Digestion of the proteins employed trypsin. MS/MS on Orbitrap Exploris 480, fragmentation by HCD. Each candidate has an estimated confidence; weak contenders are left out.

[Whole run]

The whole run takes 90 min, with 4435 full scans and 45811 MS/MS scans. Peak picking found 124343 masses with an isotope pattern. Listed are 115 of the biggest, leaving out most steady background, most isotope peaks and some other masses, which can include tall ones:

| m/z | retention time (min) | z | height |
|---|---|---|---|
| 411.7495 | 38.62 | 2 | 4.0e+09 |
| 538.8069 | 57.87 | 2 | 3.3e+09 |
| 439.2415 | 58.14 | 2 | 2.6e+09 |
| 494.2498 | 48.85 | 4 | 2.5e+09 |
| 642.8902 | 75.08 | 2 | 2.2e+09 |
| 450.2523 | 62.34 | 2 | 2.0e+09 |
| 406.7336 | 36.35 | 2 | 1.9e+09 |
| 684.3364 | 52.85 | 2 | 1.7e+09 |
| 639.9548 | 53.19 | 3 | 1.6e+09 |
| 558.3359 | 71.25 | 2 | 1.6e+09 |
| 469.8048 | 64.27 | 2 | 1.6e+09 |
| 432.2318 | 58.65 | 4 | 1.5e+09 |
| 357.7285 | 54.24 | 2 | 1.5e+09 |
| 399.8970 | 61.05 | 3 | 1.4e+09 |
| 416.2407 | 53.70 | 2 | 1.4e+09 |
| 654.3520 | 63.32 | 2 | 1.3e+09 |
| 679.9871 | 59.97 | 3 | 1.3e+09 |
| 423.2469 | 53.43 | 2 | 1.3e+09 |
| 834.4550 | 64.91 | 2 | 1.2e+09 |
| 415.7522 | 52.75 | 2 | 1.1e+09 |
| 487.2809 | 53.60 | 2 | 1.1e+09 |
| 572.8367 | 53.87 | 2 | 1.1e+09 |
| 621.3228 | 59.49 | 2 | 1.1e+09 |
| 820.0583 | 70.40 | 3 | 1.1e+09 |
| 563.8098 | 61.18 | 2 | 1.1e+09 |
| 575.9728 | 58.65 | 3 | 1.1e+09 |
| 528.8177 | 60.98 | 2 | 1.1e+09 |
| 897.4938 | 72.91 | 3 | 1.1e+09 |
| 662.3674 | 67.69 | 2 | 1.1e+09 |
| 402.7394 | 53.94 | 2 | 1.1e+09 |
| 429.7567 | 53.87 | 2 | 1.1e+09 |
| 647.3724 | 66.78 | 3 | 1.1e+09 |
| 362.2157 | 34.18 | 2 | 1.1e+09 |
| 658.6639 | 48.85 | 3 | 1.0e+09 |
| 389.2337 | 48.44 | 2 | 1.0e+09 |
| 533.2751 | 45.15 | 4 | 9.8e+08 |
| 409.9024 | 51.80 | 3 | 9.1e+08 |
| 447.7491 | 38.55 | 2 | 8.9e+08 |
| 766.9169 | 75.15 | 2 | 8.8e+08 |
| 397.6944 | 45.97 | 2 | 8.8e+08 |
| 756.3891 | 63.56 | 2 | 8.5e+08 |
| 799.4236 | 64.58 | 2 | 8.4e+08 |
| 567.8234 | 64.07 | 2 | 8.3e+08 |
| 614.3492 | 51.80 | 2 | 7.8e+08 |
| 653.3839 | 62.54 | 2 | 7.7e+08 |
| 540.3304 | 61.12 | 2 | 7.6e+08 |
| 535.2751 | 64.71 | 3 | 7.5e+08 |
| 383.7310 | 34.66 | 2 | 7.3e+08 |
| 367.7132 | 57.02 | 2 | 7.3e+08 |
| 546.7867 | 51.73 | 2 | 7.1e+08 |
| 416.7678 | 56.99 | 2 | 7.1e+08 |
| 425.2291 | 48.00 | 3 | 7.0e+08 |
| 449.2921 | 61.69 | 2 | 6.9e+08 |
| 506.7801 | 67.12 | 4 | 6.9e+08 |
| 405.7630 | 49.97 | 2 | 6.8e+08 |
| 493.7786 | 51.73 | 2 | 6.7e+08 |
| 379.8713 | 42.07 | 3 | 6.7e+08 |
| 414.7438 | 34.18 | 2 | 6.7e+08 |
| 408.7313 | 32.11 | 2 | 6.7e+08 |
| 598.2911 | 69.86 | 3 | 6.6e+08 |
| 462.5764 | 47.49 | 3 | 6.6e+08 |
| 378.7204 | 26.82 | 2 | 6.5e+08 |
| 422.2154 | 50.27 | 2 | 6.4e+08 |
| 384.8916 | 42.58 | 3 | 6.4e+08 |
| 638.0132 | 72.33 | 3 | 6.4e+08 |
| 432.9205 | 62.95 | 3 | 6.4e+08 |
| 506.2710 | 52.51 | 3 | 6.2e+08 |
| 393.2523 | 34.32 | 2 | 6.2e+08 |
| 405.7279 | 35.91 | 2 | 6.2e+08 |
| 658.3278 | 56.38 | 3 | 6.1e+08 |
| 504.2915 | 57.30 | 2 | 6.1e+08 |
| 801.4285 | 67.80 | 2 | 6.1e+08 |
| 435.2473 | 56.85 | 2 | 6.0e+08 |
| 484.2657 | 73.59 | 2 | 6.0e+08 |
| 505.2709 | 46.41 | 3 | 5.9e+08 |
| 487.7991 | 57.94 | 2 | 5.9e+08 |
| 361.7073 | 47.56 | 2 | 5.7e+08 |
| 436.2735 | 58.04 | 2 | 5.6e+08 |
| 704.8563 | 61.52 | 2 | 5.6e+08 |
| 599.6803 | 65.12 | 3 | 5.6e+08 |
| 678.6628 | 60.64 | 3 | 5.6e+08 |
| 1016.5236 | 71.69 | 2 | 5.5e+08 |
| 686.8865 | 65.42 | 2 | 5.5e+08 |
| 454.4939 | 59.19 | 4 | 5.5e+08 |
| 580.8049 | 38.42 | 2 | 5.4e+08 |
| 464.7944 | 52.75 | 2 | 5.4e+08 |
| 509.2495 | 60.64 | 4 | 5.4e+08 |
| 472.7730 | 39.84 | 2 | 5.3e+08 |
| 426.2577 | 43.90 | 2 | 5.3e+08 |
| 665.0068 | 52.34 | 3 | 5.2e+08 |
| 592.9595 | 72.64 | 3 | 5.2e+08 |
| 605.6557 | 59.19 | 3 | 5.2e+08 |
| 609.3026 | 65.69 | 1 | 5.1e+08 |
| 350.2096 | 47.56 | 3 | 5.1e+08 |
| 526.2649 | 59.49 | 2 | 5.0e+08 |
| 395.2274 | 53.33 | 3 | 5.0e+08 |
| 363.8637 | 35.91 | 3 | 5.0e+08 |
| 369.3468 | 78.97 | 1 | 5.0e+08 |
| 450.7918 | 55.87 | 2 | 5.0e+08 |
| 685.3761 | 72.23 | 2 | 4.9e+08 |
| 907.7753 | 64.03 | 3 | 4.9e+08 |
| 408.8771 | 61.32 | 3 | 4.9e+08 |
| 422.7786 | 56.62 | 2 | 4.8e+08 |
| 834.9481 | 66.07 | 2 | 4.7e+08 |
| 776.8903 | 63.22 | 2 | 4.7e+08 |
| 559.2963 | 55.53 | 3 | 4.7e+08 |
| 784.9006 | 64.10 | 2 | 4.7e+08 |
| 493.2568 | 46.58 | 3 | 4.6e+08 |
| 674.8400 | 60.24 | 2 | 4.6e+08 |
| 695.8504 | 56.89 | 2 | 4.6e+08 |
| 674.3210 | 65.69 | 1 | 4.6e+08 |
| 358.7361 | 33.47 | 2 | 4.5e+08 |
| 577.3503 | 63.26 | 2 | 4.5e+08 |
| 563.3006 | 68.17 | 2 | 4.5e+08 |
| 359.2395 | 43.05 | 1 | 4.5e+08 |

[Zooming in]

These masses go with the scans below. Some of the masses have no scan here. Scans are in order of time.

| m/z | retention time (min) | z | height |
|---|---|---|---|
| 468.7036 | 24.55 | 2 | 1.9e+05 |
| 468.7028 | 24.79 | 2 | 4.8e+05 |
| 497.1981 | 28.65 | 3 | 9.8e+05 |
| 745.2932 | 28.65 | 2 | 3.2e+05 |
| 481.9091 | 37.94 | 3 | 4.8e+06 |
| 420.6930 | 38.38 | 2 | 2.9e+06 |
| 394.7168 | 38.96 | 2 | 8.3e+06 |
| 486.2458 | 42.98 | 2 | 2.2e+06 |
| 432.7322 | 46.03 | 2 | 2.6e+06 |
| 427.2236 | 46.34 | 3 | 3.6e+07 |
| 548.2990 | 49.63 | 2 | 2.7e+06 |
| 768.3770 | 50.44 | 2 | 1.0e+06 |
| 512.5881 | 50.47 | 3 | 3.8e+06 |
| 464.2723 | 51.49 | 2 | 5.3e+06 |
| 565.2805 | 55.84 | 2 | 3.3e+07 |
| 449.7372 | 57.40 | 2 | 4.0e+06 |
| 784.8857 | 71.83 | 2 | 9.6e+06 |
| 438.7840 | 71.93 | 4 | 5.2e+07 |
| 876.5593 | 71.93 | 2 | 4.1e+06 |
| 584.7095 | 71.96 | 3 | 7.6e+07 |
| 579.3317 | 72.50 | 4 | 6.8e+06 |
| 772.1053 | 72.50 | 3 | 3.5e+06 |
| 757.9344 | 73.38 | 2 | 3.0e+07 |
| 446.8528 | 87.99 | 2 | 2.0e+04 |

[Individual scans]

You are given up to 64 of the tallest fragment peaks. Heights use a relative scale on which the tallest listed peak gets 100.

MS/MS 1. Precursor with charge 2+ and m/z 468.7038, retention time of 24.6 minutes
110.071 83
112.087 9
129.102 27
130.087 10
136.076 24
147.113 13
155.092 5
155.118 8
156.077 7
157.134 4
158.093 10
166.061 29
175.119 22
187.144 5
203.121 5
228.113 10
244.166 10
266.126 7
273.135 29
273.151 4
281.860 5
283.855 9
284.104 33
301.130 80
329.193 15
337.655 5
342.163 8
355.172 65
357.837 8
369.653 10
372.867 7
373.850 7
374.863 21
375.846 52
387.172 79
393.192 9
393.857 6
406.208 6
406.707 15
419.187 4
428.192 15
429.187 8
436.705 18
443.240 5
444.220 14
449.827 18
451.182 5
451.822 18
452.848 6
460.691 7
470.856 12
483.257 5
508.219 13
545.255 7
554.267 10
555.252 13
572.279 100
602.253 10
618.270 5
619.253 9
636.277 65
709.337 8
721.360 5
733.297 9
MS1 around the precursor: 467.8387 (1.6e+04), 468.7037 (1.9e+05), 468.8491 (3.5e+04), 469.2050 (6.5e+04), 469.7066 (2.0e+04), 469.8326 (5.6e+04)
Ion assignments: 110.071 H immonium, 112.087 R-NH3 immonium, 136.076 Y immonium, 158.093 y1-NH3, 175.119 y1, 273.135 a2, 301.130 b2, 329.193 y3-CH4SO, 355.172 y6-CH4SO++, 387.172 y6++, 393.192 y3, 429.187 b3, 436.705 precursor-CH4SO++, 444.220 y4-CH4SO, 508.219 y4, 572.279 y5-CH4SO, 618.270 y5-H2O, 619.253 y5-NH3, 636.277 y5, 709.337 y6-CH4SO
Top candidate: YHQDM(ox)AR
Match probability: 0.99

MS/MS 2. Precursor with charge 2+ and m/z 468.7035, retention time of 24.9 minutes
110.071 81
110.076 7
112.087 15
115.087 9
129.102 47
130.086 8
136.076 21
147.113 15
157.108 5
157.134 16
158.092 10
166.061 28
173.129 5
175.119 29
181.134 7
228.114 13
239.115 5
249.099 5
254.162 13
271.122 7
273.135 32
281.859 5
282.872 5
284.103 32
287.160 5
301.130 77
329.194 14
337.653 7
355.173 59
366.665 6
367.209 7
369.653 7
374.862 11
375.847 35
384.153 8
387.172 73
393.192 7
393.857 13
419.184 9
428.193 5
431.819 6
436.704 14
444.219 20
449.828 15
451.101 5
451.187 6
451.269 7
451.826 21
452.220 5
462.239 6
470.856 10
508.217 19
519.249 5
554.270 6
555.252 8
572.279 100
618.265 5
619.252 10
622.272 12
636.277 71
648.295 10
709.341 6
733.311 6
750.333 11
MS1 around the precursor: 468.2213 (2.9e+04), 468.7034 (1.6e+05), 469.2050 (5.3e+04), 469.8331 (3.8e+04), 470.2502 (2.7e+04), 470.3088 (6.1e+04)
The same precursor as scan 1 and at about the same time. Shared peaks include that scan's b2, y1, y3, y4, y5 and y6++.
Ion assignments: 110.071 H immonium, 112.087 R-NH3 immonium, 136.076 Y immonium, 157.108 y1-H2O, 158.092 y1-NH3, 175.119 y1, 273.135 a2, 301.130 b2, 329.194 y3-CH4SO, 355.173 y6-CH4SO++, 387.172 y6++, 393.192 y3, 436.704 precursor-CH4SO++, 444.219 y4-CH4SO, 508.217 y4, 572.279 y5-CH4SO, 618.265 y5-H2O, 619.252 y5-NH3, 636.277 y5, 709.341 y6-CH4SO
Top candidate: YHQDM(ox)AR
Match probability: 0.99

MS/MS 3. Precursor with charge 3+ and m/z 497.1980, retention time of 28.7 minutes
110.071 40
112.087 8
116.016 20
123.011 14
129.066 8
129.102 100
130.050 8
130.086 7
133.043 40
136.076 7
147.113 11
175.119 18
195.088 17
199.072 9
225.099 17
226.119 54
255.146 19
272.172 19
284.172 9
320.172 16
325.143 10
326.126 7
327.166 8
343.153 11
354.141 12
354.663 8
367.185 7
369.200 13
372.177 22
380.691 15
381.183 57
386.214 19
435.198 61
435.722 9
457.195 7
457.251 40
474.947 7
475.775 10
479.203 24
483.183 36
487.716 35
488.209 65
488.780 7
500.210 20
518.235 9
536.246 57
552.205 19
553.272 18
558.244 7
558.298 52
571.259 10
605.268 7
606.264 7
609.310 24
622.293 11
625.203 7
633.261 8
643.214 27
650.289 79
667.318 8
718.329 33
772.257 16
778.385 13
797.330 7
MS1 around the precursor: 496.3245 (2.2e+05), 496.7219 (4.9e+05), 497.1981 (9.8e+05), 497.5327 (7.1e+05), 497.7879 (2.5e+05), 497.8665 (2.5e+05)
Ion assignments: 110.071 H immonium, 112.087 R-NH3 immonium, 133.043 C(cam) immonium, 175.119 y1, 225.099 b2, 255.146 y2-NH3, 272.172 y2, 354.141 b3, 386.214 y3, 457.251 y4, 483.183 b4, 558.298 y5, 625.203 b5-H2O, 643.214 b5, 718.329 y6, 772.257 b6
Top candidate: HSEEC(cam)EC(cam)TANPR
Match probability: 0.99

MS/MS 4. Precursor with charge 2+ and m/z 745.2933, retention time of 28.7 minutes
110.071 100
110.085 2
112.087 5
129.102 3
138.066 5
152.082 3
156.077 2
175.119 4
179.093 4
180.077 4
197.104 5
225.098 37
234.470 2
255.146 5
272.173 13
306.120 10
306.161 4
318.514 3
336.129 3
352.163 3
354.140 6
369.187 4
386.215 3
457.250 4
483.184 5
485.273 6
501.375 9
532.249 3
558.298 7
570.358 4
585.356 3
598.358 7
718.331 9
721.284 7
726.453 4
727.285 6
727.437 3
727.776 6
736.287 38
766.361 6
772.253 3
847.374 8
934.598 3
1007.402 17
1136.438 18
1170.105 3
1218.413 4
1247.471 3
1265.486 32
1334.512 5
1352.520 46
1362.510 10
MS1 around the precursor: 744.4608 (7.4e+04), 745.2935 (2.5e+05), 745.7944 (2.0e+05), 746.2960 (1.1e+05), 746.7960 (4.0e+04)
The same neutral mass as scan 3, at another charge and at about the same time. Recurring here: that scan's b4, b6, y1, y2, y3, y4, y5 and y6.
Ion assignments: 110.071 H immonium, 112.087 R-NH3 immonium, 175.119 y1, 197.104 a2, 225.098 b2, 255.146 y2-NH3, 272.173 y2, 336.129 b3-H2O, 354.140 b3, 369.187 y3-NH3, 386.215 y3, 457.250 y4, 483.184 b4, 558.298 y5, 718.331 y6, 736.287 precursor-H2O++, 772.253 b6, 847.374 y7, 1007.402 y8, 1136.438 y9, 1218.413 b10, 1247.471 y10-H2O, 1265.486 y10, 1334.512 y11-H2O, 1352.520 y11
Top candidate: HSEEC(cam)EC(cam)TANPR
Match probability: 0.99

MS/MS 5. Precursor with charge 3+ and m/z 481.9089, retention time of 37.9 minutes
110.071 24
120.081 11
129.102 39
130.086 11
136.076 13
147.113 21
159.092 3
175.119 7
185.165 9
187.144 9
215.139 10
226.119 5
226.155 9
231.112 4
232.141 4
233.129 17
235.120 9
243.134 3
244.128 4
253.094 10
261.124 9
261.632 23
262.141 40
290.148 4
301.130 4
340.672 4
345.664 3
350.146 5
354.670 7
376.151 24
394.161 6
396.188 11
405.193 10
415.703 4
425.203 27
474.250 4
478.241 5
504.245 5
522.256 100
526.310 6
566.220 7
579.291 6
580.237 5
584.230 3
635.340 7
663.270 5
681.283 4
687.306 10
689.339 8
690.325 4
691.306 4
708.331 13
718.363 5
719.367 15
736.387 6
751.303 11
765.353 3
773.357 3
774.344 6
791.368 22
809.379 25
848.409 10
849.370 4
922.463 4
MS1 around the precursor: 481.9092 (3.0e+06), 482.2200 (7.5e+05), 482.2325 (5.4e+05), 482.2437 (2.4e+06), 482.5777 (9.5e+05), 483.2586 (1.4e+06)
Ion assignments: 110.071 H immonium, 129.102 y1-H2O, 130.086 y1-NH3, 136.076 Y immonium, 147.113 y1, 187.144 internal-TL-CO, 215.139 internal-TL, 226.155 b2, 231.112 b4-NH3++, 233.129 internal-PY-CO, 235.120 internal-PH, 244.128 y2-H2O, 253.094 internal-HD, 261.124 internal-PY, 261.632 y4++, 262.141 y2, 290.148 b5++, 345.664 b6-H2O++, 350.146 internal-PHD, 354.670 b6++, 376.151 internal-PYD, 396.188 b7-H2O++, 405.193 b7++, 425.203 y3, 478.241 b4, 504.245 y4-H2O, 522.256 y4, 579.291 b5, 580.237 internal-PHDTE, 635.340 y5, 681.283 internal-PHDTET, 690.325 b6-H2O, 691.306 b6-NH3, 708.331 b6, 719.367 y6-NH3, 736.387 y6, 791.368 b7-H2O, 809.379 b7, 848.409 y7-NH3, 922.463 b8
Top candidate: KPHDTETLPYDK
Match probability: 0.99

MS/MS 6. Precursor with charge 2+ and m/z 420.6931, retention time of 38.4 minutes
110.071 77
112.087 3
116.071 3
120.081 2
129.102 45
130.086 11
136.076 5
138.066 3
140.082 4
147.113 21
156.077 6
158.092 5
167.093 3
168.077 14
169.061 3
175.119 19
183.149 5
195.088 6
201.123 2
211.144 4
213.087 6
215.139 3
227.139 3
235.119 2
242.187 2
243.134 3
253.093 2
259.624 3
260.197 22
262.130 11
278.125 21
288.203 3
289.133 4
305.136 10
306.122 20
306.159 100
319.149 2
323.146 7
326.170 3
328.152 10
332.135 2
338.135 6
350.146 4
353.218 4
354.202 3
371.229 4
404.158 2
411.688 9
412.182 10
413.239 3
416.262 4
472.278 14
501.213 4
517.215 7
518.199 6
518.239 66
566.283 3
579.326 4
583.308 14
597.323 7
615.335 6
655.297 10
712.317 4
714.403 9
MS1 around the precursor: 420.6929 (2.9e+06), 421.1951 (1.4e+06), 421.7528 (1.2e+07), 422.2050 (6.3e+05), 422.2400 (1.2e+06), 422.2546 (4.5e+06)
Ion assignments: 110.071 H immonium, 112.087 R-NH3 immonium, 158.092 a2, 167.093 internal-GH-CO, 168.077 b2-H2O, 169.061 b2-NH3, 175.119 y1, 195.088 internal-GH, 213.087 internal-PD, 235.119 internal-HP, 259.624 y4++, 289.133 y2-NH3, 305.136 b3-H2O, 306.122 b3-NH3, 306.159 y2, 319.149 y5-H2O++, 323.146 b3, 328.152 y5++, 350.146 internal-HPD, 404.158 y3-NH3, 411.688 precursor-H2O++, 412.182 precursor-NH3++, 501.213 y4-NH3, 517.215 b5-H2O, 518.199 b5-NH3, 518.239 y4, 655.297 y5, 712.317 y6
Top candidate: QGHPDMR
Match probability: 0.99

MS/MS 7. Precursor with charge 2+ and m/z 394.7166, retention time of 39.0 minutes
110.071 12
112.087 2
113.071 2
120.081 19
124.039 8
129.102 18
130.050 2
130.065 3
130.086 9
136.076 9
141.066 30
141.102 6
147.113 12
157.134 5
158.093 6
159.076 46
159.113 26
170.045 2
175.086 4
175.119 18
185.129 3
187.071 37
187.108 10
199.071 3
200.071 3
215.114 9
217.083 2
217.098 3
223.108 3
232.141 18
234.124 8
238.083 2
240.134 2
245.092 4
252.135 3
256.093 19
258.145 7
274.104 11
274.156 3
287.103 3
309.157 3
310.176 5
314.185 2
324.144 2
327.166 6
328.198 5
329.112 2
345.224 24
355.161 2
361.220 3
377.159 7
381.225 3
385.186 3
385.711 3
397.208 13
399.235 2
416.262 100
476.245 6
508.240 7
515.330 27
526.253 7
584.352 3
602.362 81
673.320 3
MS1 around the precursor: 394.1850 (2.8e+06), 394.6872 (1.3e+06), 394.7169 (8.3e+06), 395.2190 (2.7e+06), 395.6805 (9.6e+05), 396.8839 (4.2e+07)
Ion assignments: 112.087 R-NH3 immonium, 157.134 internal-AI-CO, 158.093 y1-NH3, 159.076 a2, 159.113 internal-SV-CO, 175.119 y1, 185.129 internal-AI, 187.071 b2, 187.108 internal-SV, 199.071 internal-ES-H2O, 215.114 y2-NH3, 217.083 internal-ES, 232.141 y2, 240.134 internal-SVA-H2O, 256.093 b3-H2O, 258.145 internal-SVA, 274.104 b3, 328.198 y3-NH3, 345.224 y3, 355.161 b4-H2O, 385.711 precursor-H2O++, 399.235 y4-NH3, 416.262 y4, 515.330 y5, 584.352 y6-H2O, 602.362 y6
Top candidate: GESVAIGR
Match probability: 0.99

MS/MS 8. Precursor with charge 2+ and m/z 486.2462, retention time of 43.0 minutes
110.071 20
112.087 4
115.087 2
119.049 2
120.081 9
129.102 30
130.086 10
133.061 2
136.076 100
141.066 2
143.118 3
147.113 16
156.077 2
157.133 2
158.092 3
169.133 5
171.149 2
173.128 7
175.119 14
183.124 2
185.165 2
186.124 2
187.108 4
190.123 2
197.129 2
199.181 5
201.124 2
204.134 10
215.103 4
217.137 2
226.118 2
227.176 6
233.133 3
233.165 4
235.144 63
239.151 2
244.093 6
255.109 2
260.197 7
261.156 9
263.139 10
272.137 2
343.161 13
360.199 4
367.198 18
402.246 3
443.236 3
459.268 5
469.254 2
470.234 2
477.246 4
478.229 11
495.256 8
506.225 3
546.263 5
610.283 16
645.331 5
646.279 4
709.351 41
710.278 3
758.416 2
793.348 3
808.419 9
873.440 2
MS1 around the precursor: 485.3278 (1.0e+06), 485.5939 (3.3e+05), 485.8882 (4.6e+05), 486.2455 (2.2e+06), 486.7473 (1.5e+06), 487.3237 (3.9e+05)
Ion assignments: 129.102 y1-H2O, 130.086 y1-NH3, 136.076 Y immonium, 147.113 y1, 186.124 y2-H2O, 187.108 y2-NH3, 204.134 y2, 215.103 internal-VD, 235.144 a2, 244.093 internal-DQ, 263.139 b2, 343.161 internal-VDQ, 367.198 y3, 477.246 y4-H2O, 478.229 y4-NH3, 495.256 y4, 506.225 internal-VDQY, 610.283 y5, 709.351 y6, 808.419 y7
Top candidate: YVVDQYGK
Match probability: 0.99

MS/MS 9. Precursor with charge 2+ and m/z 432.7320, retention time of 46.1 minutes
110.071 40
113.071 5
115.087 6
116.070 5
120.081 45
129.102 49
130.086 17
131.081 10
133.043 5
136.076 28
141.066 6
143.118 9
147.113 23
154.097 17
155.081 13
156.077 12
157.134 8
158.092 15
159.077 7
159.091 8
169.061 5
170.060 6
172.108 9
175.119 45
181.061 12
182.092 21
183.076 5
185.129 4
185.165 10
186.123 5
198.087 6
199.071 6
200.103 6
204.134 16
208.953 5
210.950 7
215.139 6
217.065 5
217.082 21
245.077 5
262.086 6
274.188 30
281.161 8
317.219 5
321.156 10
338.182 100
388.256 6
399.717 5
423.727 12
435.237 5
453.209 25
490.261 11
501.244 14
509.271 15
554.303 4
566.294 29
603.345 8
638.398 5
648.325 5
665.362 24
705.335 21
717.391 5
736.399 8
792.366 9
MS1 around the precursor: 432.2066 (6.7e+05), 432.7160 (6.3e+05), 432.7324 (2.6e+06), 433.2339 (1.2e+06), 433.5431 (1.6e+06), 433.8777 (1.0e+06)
Ion assignments: 136.076 Y immonium, 158.092 y1-NH3, 172.108 a2, 175.119 y1, 182.092 b2-H2O, 183.076 b2-NH3, 200.103 b2, 281.161 b3-H2O, 321.156 y2-NH3, 338.182 y2, 423.727 precursor-H2O++, 453.209 y3, 509.271 b5-H2O, 566.294 y4, 665.362 y5, 736.399 y6
Top candidate: QAVLDYR
Match probability: 0.99

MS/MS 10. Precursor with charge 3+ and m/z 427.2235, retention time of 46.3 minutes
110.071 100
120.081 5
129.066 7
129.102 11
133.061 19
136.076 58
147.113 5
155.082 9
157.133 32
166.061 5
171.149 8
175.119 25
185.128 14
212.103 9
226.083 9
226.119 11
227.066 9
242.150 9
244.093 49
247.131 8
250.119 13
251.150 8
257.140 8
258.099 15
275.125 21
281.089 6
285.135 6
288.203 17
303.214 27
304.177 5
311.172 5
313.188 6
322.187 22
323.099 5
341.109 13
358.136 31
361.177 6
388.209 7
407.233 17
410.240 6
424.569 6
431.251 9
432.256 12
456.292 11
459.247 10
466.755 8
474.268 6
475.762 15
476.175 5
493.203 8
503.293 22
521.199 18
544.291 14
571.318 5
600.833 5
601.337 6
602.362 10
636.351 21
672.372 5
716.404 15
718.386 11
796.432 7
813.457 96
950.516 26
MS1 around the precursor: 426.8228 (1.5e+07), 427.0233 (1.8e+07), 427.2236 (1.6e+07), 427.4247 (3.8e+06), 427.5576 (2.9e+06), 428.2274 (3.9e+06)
Ion assignments: 110.071 H immonium, 120.081 F immonium, 171.149 a2, 175.119 y1, 288.203 y2, 361.177 y9+++, 474.268 y4
Top candidate: VVHFDAHADLR
Match probability: 0.90
Another precursor seems to contribute: DQNYPGAIAIHHPNVAEKR, 5+, precursor 426.82. Ions: 244.093 b2, 303.214 y2, 358.136 b3, 432.256 y3, 503.293 y4, 521.199 b4, 602.362 y5, 716.404 y6, 813.457 y7, 950.516 y8

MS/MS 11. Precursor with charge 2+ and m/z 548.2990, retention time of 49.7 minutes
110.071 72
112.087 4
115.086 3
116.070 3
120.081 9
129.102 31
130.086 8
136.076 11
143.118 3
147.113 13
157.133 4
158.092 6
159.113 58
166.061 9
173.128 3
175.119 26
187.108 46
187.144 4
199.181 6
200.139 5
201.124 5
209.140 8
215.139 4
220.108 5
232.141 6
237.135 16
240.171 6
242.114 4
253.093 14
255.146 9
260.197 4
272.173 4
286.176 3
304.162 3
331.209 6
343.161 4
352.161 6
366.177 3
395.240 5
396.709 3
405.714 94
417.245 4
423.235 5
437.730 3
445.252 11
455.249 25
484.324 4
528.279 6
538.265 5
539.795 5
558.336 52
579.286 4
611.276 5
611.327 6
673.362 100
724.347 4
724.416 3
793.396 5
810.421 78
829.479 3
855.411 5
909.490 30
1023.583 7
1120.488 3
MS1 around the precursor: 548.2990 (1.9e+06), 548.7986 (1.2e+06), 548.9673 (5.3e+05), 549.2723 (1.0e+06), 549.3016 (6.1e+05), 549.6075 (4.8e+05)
Ion assignments: 110.071 H immonium, 112.087 R-NH3 immonium, 158.092 y1-NH3, 159.113 a2, 175.119 y1, 187.108 b2, 209.140 internal-VH-CO, 232.141 y2, 237.135 internal-VH, 253.093 internal-HD, 286.176 b3, 331.209 y3, 343.161 internal-DLN, 352.161 internal-VHD, 366.177 internal-HDL, 395.240 a4, 396.709 y7-H2O++, 405.714 y7++, 423.235 b4, 445.252 y4, 455.249 y8++, 538.265 b5, 558.336 y5, 673.362 y6, 793.396 y7-NH3, 810.421 y7, 909.490 y8
Top candidate: SVVHDLNVGR
Match probability: 0.99

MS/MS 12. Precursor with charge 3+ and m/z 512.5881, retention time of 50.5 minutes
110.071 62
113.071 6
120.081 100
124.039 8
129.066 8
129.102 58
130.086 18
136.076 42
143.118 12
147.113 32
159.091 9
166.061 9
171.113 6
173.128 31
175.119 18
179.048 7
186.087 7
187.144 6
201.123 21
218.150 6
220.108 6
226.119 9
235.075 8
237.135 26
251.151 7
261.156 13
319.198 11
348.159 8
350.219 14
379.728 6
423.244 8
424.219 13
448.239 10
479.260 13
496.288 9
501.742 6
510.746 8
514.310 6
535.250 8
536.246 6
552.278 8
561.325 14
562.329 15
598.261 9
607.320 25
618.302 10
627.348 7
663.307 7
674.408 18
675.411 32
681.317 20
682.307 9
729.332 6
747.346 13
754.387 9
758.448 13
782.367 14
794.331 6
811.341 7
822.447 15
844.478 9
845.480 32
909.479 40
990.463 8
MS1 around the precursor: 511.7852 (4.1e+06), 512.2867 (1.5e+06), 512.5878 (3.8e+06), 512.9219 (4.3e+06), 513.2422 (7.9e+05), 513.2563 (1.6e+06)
Ion assignments: 110.071 H immonium, 120.081 F immonium, 129.102 y1-H2O, 130.086 y1-NH3, 136.076 Y immonium, 147.113 y1, 237.135 b2, 251.151 internal-HL, 261.156 y2, 350.219 b3, 424.219 y3, 479.260 b4, 535.250 y4-NH3, 552.278 y4, 607.320 b5, 663.307 y5-H2O, 681.317 y5, 754.387 b6, 782.367 y6
Top candidate: VHLEQFTEQYNK
Match probability: 0.99
Another precursor seems to contribute: ISM(ox)LLETAK, 2+, precursor 511.28. Ions: 201.123 b2, 218.150 y2, 319.198 y3, 348.159 b3, 448.239 y4, 561.325 y5, 674.408 y6

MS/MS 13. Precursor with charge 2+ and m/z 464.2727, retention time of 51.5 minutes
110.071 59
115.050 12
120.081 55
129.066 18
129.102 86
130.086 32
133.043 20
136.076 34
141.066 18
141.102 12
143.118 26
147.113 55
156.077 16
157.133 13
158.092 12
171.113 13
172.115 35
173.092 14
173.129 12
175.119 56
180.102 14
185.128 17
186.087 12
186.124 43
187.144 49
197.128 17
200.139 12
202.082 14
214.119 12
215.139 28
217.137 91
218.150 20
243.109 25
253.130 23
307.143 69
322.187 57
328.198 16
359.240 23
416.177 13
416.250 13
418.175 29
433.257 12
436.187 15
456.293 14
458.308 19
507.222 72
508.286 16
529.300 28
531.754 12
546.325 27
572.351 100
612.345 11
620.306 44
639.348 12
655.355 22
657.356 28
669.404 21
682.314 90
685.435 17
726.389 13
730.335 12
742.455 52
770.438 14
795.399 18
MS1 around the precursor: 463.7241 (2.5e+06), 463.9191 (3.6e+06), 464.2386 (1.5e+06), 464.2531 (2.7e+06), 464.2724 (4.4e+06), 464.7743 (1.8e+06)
Ion assignments: 115.050 b2, 158.092 a3, 175.119 y1, 186.087 b3, 243.109 b4, 359.240 y3, 458.308 y4, 572.351 y5, 685.435 y6, 742.455 y7
Top candidate: GGAGINVLAR
Match probability: 0.99

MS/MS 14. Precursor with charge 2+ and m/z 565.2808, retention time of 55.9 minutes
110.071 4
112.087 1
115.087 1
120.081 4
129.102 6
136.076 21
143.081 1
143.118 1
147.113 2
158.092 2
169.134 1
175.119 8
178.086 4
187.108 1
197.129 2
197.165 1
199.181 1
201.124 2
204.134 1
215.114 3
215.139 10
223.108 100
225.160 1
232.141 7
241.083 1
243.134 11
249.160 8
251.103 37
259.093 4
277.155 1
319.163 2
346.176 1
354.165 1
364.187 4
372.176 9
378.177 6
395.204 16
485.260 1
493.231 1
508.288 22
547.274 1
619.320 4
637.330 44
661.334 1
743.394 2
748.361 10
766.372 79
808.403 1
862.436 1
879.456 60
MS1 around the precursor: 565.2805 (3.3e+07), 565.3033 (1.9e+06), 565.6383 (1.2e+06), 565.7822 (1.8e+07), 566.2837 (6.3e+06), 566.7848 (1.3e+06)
Ion assignments: 112.087 R-NH3 immonium, 136.076 Y immonium, 158.092 y1-NH3, 175.119 y1, 215.114 y2-NH3, 215.139 internal-IE-CO, 223.108 a2, 232.141 y2, 241.083 internal-EE-H2O, 243.134 internal-IE, 249.160 internal-YI-CO, 251.103 b2, 259.093 internal-EE, 277.155 internal-YI, 346.176 b3-H2O, 354.165 internal-IEE-H2O, 364.187 b3, 372.176 internal-IEE, 378.177 y3-NH3, 395.204 y3, 485.260 internal-IEEI, 493.231 b4, 508.288 y4, 619.320 y5-H2O, 637.330 y5, 748.361 y6-H2O, 766.372 y6, 862.436 y7-NH3, 879.456 y7
Top candidate: SYIEEIYGR
Match probability: 0.99

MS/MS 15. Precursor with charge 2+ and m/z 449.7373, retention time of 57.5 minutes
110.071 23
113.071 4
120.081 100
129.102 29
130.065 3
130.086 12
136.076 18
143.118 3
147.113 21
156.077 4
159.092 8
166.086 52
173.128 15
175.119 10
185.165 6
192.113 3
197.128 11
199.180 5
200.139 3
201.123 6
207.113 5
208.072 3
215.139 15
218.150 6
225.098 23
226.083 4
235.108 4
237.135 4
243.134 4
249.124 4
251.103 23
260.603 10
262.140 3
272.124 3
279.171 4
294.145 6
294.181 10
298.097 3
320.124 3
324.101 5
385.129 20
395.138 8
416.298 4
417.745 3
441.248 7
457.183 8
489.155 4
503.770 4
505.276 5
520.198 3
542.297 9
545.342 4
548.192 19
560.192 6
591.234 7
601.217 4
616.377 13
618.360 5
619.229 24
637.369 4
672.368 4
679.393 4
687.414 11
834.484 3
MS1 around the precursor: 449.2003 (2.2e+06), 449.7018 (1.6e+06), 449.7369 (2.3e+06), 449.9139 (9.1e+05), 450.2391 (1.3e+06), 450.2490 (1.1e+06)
Ion assignments: 120.081 F immonium, 129.102 y1-H2O, 130.086 y1-NH3, 147.113 y1, 226.083 b2-H2O, 294.181 y2, 441.248 y3, 542.297 y4, 637.369 y5-H2O
Top candidate: ENITFFK
Match probability: 0.65
Another precursor seems to contribute: ELVGDFAAEIRK, 3+, precursor 449.91. Ions: 243.134 b2, 416.298 y3, 545.342 y4, 616.377 y5, 687.414 y6, 834.484 y7

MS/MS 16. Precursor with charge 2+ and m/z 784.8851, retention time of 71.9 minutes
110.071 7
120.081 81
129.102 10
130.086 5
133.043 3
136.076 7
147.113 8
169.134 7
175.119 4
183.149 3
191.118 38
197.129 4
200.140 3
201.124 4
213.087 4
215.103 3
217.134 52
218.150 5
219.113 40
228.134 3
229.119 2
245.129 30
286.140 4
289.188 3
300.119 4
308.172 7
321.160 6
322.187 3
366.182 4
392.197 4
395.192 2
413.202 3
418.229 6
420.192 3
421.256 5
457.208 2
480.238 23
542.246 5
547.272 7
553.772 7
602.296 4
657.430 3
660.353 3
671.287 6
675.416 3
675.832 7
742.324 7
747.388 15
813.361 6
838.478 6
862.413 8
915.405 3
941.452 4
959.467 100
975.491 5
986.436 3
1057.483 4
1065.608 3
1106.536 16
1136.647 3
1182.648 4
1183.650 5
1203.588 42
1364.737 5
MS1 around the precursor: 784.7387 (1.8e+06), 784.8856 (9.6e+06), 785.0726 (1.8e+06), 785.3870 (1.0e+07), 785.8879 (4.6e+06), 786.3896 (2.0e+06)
Ion assignments: 120.081 F immonium, 129.102 y1-H2O, 130.086 y1-NH3, 147.113 y1, 191.118 a2, 200.140 y2-H2O, 201.124 y2-NH3, 213.087 internal-PD, 217.134 internal-FP-CO, 218.150 y2, 219.113 b2, 245.129 internal-FP, 289.188 y3, 300.119 internal-PDS, 366.182 b3, 392.197 internal-FFP, 413.202 internal-PDSL, 418.229 y4, 457.208 internal-PFPD, 480.238 y9++, 542.246 internal-PDSLE, 547.272 y5, 553.772 y10++, 602.296 y11++, 660.353 y6, 671.287 internal-PDSLEE, 675.832 y12++, 747.388 y7, 862.413 y8, 941.452 y9-H2O, 959.467 y9, 1106.536 y10, 1203.588 y11
Top candidate: AFFPFPDSLEEAAK
Match probability: 0.99

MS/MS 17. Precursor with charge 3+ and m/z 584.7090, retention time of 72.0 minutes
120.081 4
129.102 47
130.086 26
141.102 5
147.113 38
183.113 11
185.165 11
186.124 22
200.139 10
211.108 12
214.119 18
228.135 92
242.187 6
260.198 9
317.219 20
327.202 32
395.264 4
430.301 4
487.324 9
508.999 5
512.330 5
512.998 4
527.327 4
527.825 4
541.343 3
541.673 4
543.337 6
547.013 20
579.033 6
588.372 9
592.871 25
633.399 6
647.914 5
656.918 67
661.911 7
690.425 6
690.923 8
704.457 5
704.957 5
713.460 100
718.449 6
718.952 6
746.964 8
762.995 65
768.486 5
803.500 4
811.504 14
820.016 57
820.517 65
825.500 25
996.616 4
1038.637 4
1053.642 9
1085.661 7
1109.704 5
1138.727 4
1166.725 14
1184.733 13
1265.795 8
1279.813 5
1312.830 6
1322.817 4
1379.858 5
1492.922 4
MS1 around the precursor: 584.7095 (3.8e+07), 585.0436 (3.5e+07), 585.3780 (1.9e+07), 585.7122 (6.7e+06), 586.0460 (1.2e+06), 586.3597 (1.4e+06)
Ion assignments: 129.102 y1-H2O, 130.086 y1-NH3, 147.113 y1, 186.124 internal-NV-CO, 200.139 a2, 211.108 b2-NH3, 214.119 internal-NV, 228.135 b2, 242.187 y2-H2O, 260.198 y2, 317.219 y3, 327.202 b3, 430.301 y4, 487.324 y5, 508.999 y14+++, 543.337 y10++, 547.013 y15+++, 579.033 precursor-NH3+++, 588.372 y6, 592.871 y11++, 633.399 b11++, 647.914 y12-H2O++, 656.918 y12++, 661.911 b12++, 704.457 y13-H2O++, 704.957 y13-H2O++ isotope, 713.460 y13++, 718.449 b13++, 718.952 b13++ isotope, 746.964 b14++, 762.995 y14++, 803.500 b15++, 811.504 y15-NH3++, 820.016 y15++, 820.517 y15++ isotope, 1085.661 y10, 1166.725 y11-H2O, 1184.733 y11, 1265.795 b11, 1312.830 y12, 1322.817 b12, 1492.922 b14
Top candidate: INVIKVVREITGLGLK
Match probability: 0.99

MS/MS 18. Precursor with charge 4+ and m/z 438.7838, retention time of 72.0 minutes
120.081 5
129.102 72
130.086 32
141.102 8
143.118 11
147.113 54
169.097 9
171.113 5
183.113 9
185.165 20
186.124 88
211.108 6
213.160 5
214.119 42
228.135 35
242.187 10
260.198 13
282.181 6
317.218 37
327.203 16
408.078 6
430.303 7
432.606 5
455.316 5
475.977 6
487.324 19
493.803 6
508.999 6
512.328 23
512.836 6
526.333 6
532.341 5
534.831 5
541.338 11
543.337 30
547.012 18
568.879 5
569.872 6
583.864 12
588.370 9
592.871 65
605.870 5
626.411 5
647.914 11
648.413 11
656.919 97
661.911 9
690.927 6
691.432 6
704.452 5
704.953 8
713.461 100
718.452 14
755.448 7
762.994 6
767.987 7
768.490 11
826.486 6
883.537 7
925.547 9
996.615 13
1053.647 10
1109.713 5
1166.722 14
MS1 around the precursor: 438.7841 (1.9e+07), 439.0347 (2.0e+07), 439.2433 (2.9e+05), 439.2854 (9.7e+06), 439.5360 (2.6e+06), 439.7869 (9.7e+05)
The same neutral mass as scan 17, at another charge and at about the same time. Recurring here: scan 17's y6, y10++, y11++, y12++, y13++, y14++, y14+++ and y15+++.
Ion assignments: 129.102 y1-H2O, 130.086 y1-NH3, 143.118 internal-GL-CO, 147.113 y1, 171.113 internal-GL, 185.165 internal-VI-CO, 186.124 internal-NV-CO, 211.108 b2-NH3, 213.160 internal-VI, 214.119 internal-NV, 228.135 b2, 242.187 y2-H2O, 260.198 y2, 317.218 y3, 327.203 b3, 430.303 y4, 475.977 y13+++, 487.324 y5, 493.803 y9++, 508.999 y14+++, 526.333 b9++, 543.337 y10++, 547.012 y15+++, 583.864 y11-H2O++, 588.370 y6, 592.871 y11++, 647.914 y12-H2O++, 648.413 y12-H2O++ isotope, 656.919 y12++, 661.911 b12++, 704.452 y13-H2O++, 704.953 y13-NH3++, 713.461 y13++, 718.452 b13++, 762.994 y14++, 1166.722 y11-H2O
Top candidate: INVIKVVREITGLGLK
Match probability: 0.99

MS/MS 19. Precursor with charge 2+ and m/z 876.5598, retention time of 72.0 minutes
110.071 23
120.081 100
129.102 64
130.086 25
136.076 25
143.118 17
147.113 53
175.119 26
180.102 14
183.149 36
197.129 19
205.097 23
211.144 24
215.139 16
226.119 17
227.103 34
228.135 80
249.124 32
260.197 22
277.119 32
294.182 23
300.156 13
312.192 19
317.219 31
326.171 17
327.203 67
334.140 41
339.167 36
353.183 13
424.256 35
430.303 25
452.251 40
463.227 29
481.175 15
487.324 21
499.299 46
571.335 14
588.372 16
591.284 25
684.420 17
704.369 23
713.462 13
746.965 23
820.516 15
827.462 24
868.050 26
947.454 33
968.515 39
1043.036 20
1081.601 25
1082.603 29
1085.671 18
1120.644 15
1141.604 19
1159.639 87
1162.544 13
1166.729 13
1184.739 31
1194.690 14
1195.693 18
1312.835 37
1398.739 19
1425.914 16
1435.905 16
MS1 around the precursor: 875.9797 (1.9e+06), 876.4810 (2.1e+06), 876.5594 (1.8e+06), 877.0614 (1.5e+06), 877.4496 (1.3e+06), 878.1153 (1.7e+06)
Same neutral mass as scan 17, at another charge and at about the same time. The peaks in common include that scan's y3, y4, y5, y6, y10, y11, y12 and y13++.
Ion assignments: 129.102 y1-H2O, 130.086 y1-NH3, 147.113 y1, 228.135 b2, 260.197 y2, 317.219 y3, 327.203 b3, 430.303 y4, 487.324 y5, 588.372 y6, 713.462 y13++, 746.965 b14++, 868.050 precursor-NH3++, 1085.671 y10, 1166.729 y11-H2O, 1184.739 y11, 1312.835 y12, 1425.914 y13, 1435.905 b13
Top candidate: INVIKVVREITGLGLK
Match probability: 0.99
Another precursor seems to contribute: GIPITLPEVPAQESVIFHAGTALSQGGELQSSGGR, 4+, precursor 876.71. Ions: 175.119 y1, 463.227 y5, 591.284 y6, 704.369 y7, 947.454 y10, 1162.544 y12

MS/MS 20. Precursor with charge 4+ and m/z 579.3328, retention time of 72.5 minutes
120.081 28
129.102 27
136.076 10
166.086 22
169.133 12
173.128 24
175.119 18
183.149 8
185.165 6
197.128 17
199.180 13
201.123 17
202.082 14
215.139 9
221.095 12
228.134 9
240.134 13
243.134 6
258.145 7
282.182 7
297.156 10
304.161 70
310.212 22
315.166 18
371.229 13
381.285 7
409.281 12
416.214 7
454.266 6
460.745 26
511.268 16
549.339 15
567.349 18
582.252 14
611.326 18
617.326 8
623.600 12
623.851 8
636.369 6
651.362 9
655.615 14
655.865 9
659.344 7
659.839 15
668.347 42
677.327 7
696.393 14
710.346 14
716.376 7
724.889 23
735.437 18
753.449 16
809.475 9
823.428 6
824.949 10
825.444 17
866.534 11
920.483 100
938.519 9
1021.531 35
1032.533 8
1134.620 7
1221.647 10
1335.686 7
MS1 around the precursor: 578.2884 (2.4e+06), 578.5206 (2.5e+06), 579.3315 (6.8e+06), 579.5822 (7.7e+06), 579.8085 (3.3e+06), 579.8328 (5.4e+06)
Ion assignments: 136.076 Y immonium, 169.133 internal-PV-CO, 173.128 internal-SL-CO, 175.119 y1, 197.128 internal-PV, 201.123 internal-SL, 202.082 internal-NS, 215.139 internal-LT, 228.134 internal-IN, 240.134 b2-H2O, 258.145 b2, 297.156 internal-INS-H2O, 304.161 y2, 310.212 internal-PVL, 315.166 internal-INS, 409.281 internal-PVLV, 416.214 internal-NSLT, 454.266 b4, 460.745 y7++, 511.268 y8++, 549.339 b5-H2O, 567.349 b5, 582.252 y4, 611.326 y10++, 617.326 internal-PLKYD, 659.344 y11-H2O++, 659.839 y11-NH3++, 668.347 y11++, 710.346 y5, 716.376 y12-NH3++, 724.889 y12++, 735.437 b7-H2O, 753.449 b7, 823.428 y6, 824.949 y14++, 825.444 y14++ isotope, 866.534 b8, 920.483 y7, 1021.531 y8, 1134.620 y9, 1221.647 y10, 1335.686 y11
Top candidate: EKPVLVSLINSLTPLKYDER
Match probability: 0.99

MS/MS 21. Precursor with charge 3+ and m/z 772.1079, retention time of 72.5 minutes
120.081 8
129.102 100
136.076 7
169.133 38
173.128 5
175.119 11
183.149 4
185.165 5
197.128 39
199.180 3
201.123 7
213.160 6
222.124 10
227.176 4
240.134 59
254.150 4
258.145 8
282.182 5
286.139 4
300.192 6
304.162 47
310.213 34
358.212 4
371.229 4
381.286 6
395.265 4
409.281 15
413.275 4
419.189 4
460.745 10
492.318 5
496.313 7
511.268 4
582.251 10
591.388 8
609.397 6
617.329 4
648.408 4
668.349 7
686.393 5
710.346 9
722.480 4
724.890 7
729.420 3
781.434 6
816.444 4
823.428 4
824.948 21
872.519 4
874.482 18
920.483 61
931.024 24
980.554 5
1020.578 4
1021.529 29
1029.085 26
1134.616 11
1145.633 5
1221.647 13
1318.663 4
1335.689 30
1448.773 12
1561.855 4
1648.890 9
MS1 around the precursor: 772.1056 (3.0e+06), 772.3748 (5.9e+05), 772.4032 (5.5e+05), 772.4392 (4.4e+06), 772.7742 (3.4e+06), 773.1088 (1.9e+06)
Same neutral mass as scan 20, in a different charge state and at about the same time. The peaks in common include that scan's y8, y8++, y9, y10, y11, y11++, y12++ and y14++.
Ion assignments: 136.076 Y immonium, 169.133 internal-PV-CO, 173.128 internal-SL-CO, 175.119 y1, 185.165 internal-VL-CO, 197.128 internal-PV, 199.180 internal-LI-CO, 201.123 internal-SL, 213.160 internal-VL, 227.176 internal-LI, 240.134 b2-H2O, 258.145 b2, 282.182 internal-LVS-H2O, 300.192 internal-LVS, 304.162 y2, 310.213 internal-PVL, 409.281 internal-PVLV, 413.275 internal-LVSL, 419.189 y3, 460.745 y7++, 496.313 internal-PVLVS, 511.268 y8++, 582.251 y4, 609.397 internal-PVLVSL, 617.329 internal-PLKYD, 648.408 b6-H2O, 668.349 y11++, 686.393 y18+++, 710.346 y5, 724.890 y12++, 781.434 y13++, 823.428 y6, 824.948 y14++, 874.482 y15++, 920.483 y7, 931.024 y16++, 980.554 y17++, 1020.578 y18-NH3++, 1021.529 y8, 1029.085 y18++, 1134.616 y9, 1221.647 y10, 1318.663 y11-NH3, 1335.689 y11, 1448.773 y12, 1561.855 y13, 1648.890 y14
Top candidate: EKPVLVSLINSLTPLKYDER
Match probability: 0.99

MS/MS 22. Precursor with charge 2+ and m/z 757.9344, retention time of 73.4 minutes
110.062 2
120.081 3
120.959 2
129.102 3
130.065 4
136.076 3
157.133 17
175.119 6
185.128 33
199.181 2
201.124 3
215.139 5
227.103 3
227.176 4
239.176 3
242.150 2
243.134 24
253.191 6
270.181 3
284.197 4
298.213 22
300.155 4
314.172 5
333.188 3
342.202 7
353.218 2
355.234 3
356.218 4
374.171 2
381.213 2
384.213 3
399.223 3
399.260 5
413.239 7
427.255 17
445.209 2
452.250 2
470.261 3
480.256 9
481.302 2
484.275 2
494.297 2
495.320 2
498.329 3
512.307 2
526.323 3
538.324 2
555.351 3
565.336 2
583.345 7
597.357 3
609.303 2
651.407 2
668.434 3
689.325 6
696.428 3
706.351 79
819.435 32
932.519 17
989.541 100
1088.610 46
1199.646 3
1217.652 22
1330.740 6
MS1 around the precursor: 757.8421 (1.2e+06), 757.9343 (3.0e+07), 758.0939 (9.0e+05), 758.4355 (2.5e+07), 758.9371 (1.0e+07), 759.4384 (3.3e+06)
Ion assignments: 120.081 F immonium, 157.133 a2, 175.119 y1, 185.128 b2, 199.181 internal-LL-CO, 215.139 internal-LE-CO, 227.103 internal-PE, 227.176 internal-LL, 243.134 internal-LE, 270.181 internal-VGL, 284.197 internal-GLL, 298.213 b3, 333.188 y3, 342.202 internal-LEV, 356.218 internal-LLE, 374.171 internal-PEF, 399.223 internal-LEVG, 399.260 a4, 427.255 b4, 445.209 internal-PEFA, 480.256 y4, 498.329 a5, 526.323 b5, 555.351 a6, 565.336 b6-H2O, 583.345 b6, 609.303 y5, 668.434 a7, 689.325 y6-NH3, 696.428 b7, 706.351 y6, 819.435 y7, 932.519 y8, 989.541 y9, 1088.610 y10, 1199.646 y11-H2O, 1217.652 y11, 1330.740 y12
Top candidate: ALLEVGLLPEFASR
Match probability: 0.99

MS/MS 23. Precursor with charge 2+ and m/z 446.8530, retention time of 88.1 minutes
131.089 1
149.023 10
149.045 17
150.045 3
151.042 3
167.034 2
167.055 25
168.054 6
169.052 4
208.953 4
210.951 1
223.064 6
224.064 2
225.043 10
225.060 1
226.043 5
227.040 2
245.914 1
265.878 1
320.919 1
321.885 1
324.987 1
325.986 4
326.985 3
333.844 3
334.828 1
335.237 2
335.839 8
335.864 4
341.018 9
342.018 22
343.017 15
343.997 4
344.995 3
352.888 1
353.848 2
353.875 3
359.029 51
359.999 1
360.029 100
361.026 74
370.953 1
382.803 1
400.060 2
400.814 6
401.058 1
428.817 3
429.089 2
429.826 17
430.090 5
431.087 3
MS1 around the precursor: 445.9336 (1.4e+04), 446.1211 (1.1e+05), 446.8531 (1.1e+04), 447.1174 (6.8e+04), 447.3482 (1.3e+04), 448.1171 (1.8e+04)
Ion assignments: no ion series assigned
Top candidate: no reliable match

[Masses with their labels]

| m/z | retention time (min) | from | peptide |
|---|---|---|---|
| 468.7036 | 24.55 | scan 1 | YHQDM(ox)AR |
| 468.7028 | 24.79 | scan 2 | YHQDM(ox)AR |
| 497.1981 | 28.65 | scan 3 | HSEEC(cam)EC(cam)TANPR |
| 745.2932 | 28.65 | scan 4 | HSEEC(cam)EC(cam)TANPR |
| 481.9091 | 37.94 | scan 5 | KPHDTETLPYDK |
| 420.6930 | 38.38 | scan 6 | QGHPDMR |
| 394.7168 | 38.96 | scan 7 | GESVAIGR |
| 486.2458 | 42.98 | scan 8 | YVVDQYGK |
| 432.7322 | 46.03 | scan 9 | QAVLDYR |
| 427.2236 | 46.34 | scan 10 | VVHFDAHADLR |
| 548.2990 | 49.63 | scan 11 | SVVHDLNVGR |
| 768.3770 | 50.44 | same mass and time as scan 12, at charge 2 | VHLEQFTEQYNK |
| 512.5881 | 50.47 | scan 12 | VHLEQFTEQYNK |
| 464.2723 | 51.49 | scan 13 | GGAGINVLAR |
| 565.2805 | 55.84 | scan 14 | SYIEEIYGR |
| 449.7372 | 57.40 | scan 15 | ENITFFK (uncertain) |
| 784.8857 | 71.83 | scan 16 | AFFPFPDSLEEAAK |
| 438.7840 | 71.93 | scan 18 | INVIKVVREITGLGLK |
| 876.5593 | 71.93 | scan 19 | INVIKVVREITGLGLK |
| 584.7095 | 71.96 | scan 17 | INVIKVVREITGLGLK |
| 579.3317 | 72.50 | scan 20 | EKPVLVSLINSLTPLKYDER |
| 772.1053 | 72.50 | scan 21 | EKPVLVSLINSLTPLKYDER |
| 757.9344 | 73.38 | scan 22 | ALLEVGLLPEFASR |
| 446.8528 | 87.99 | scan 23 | unknown |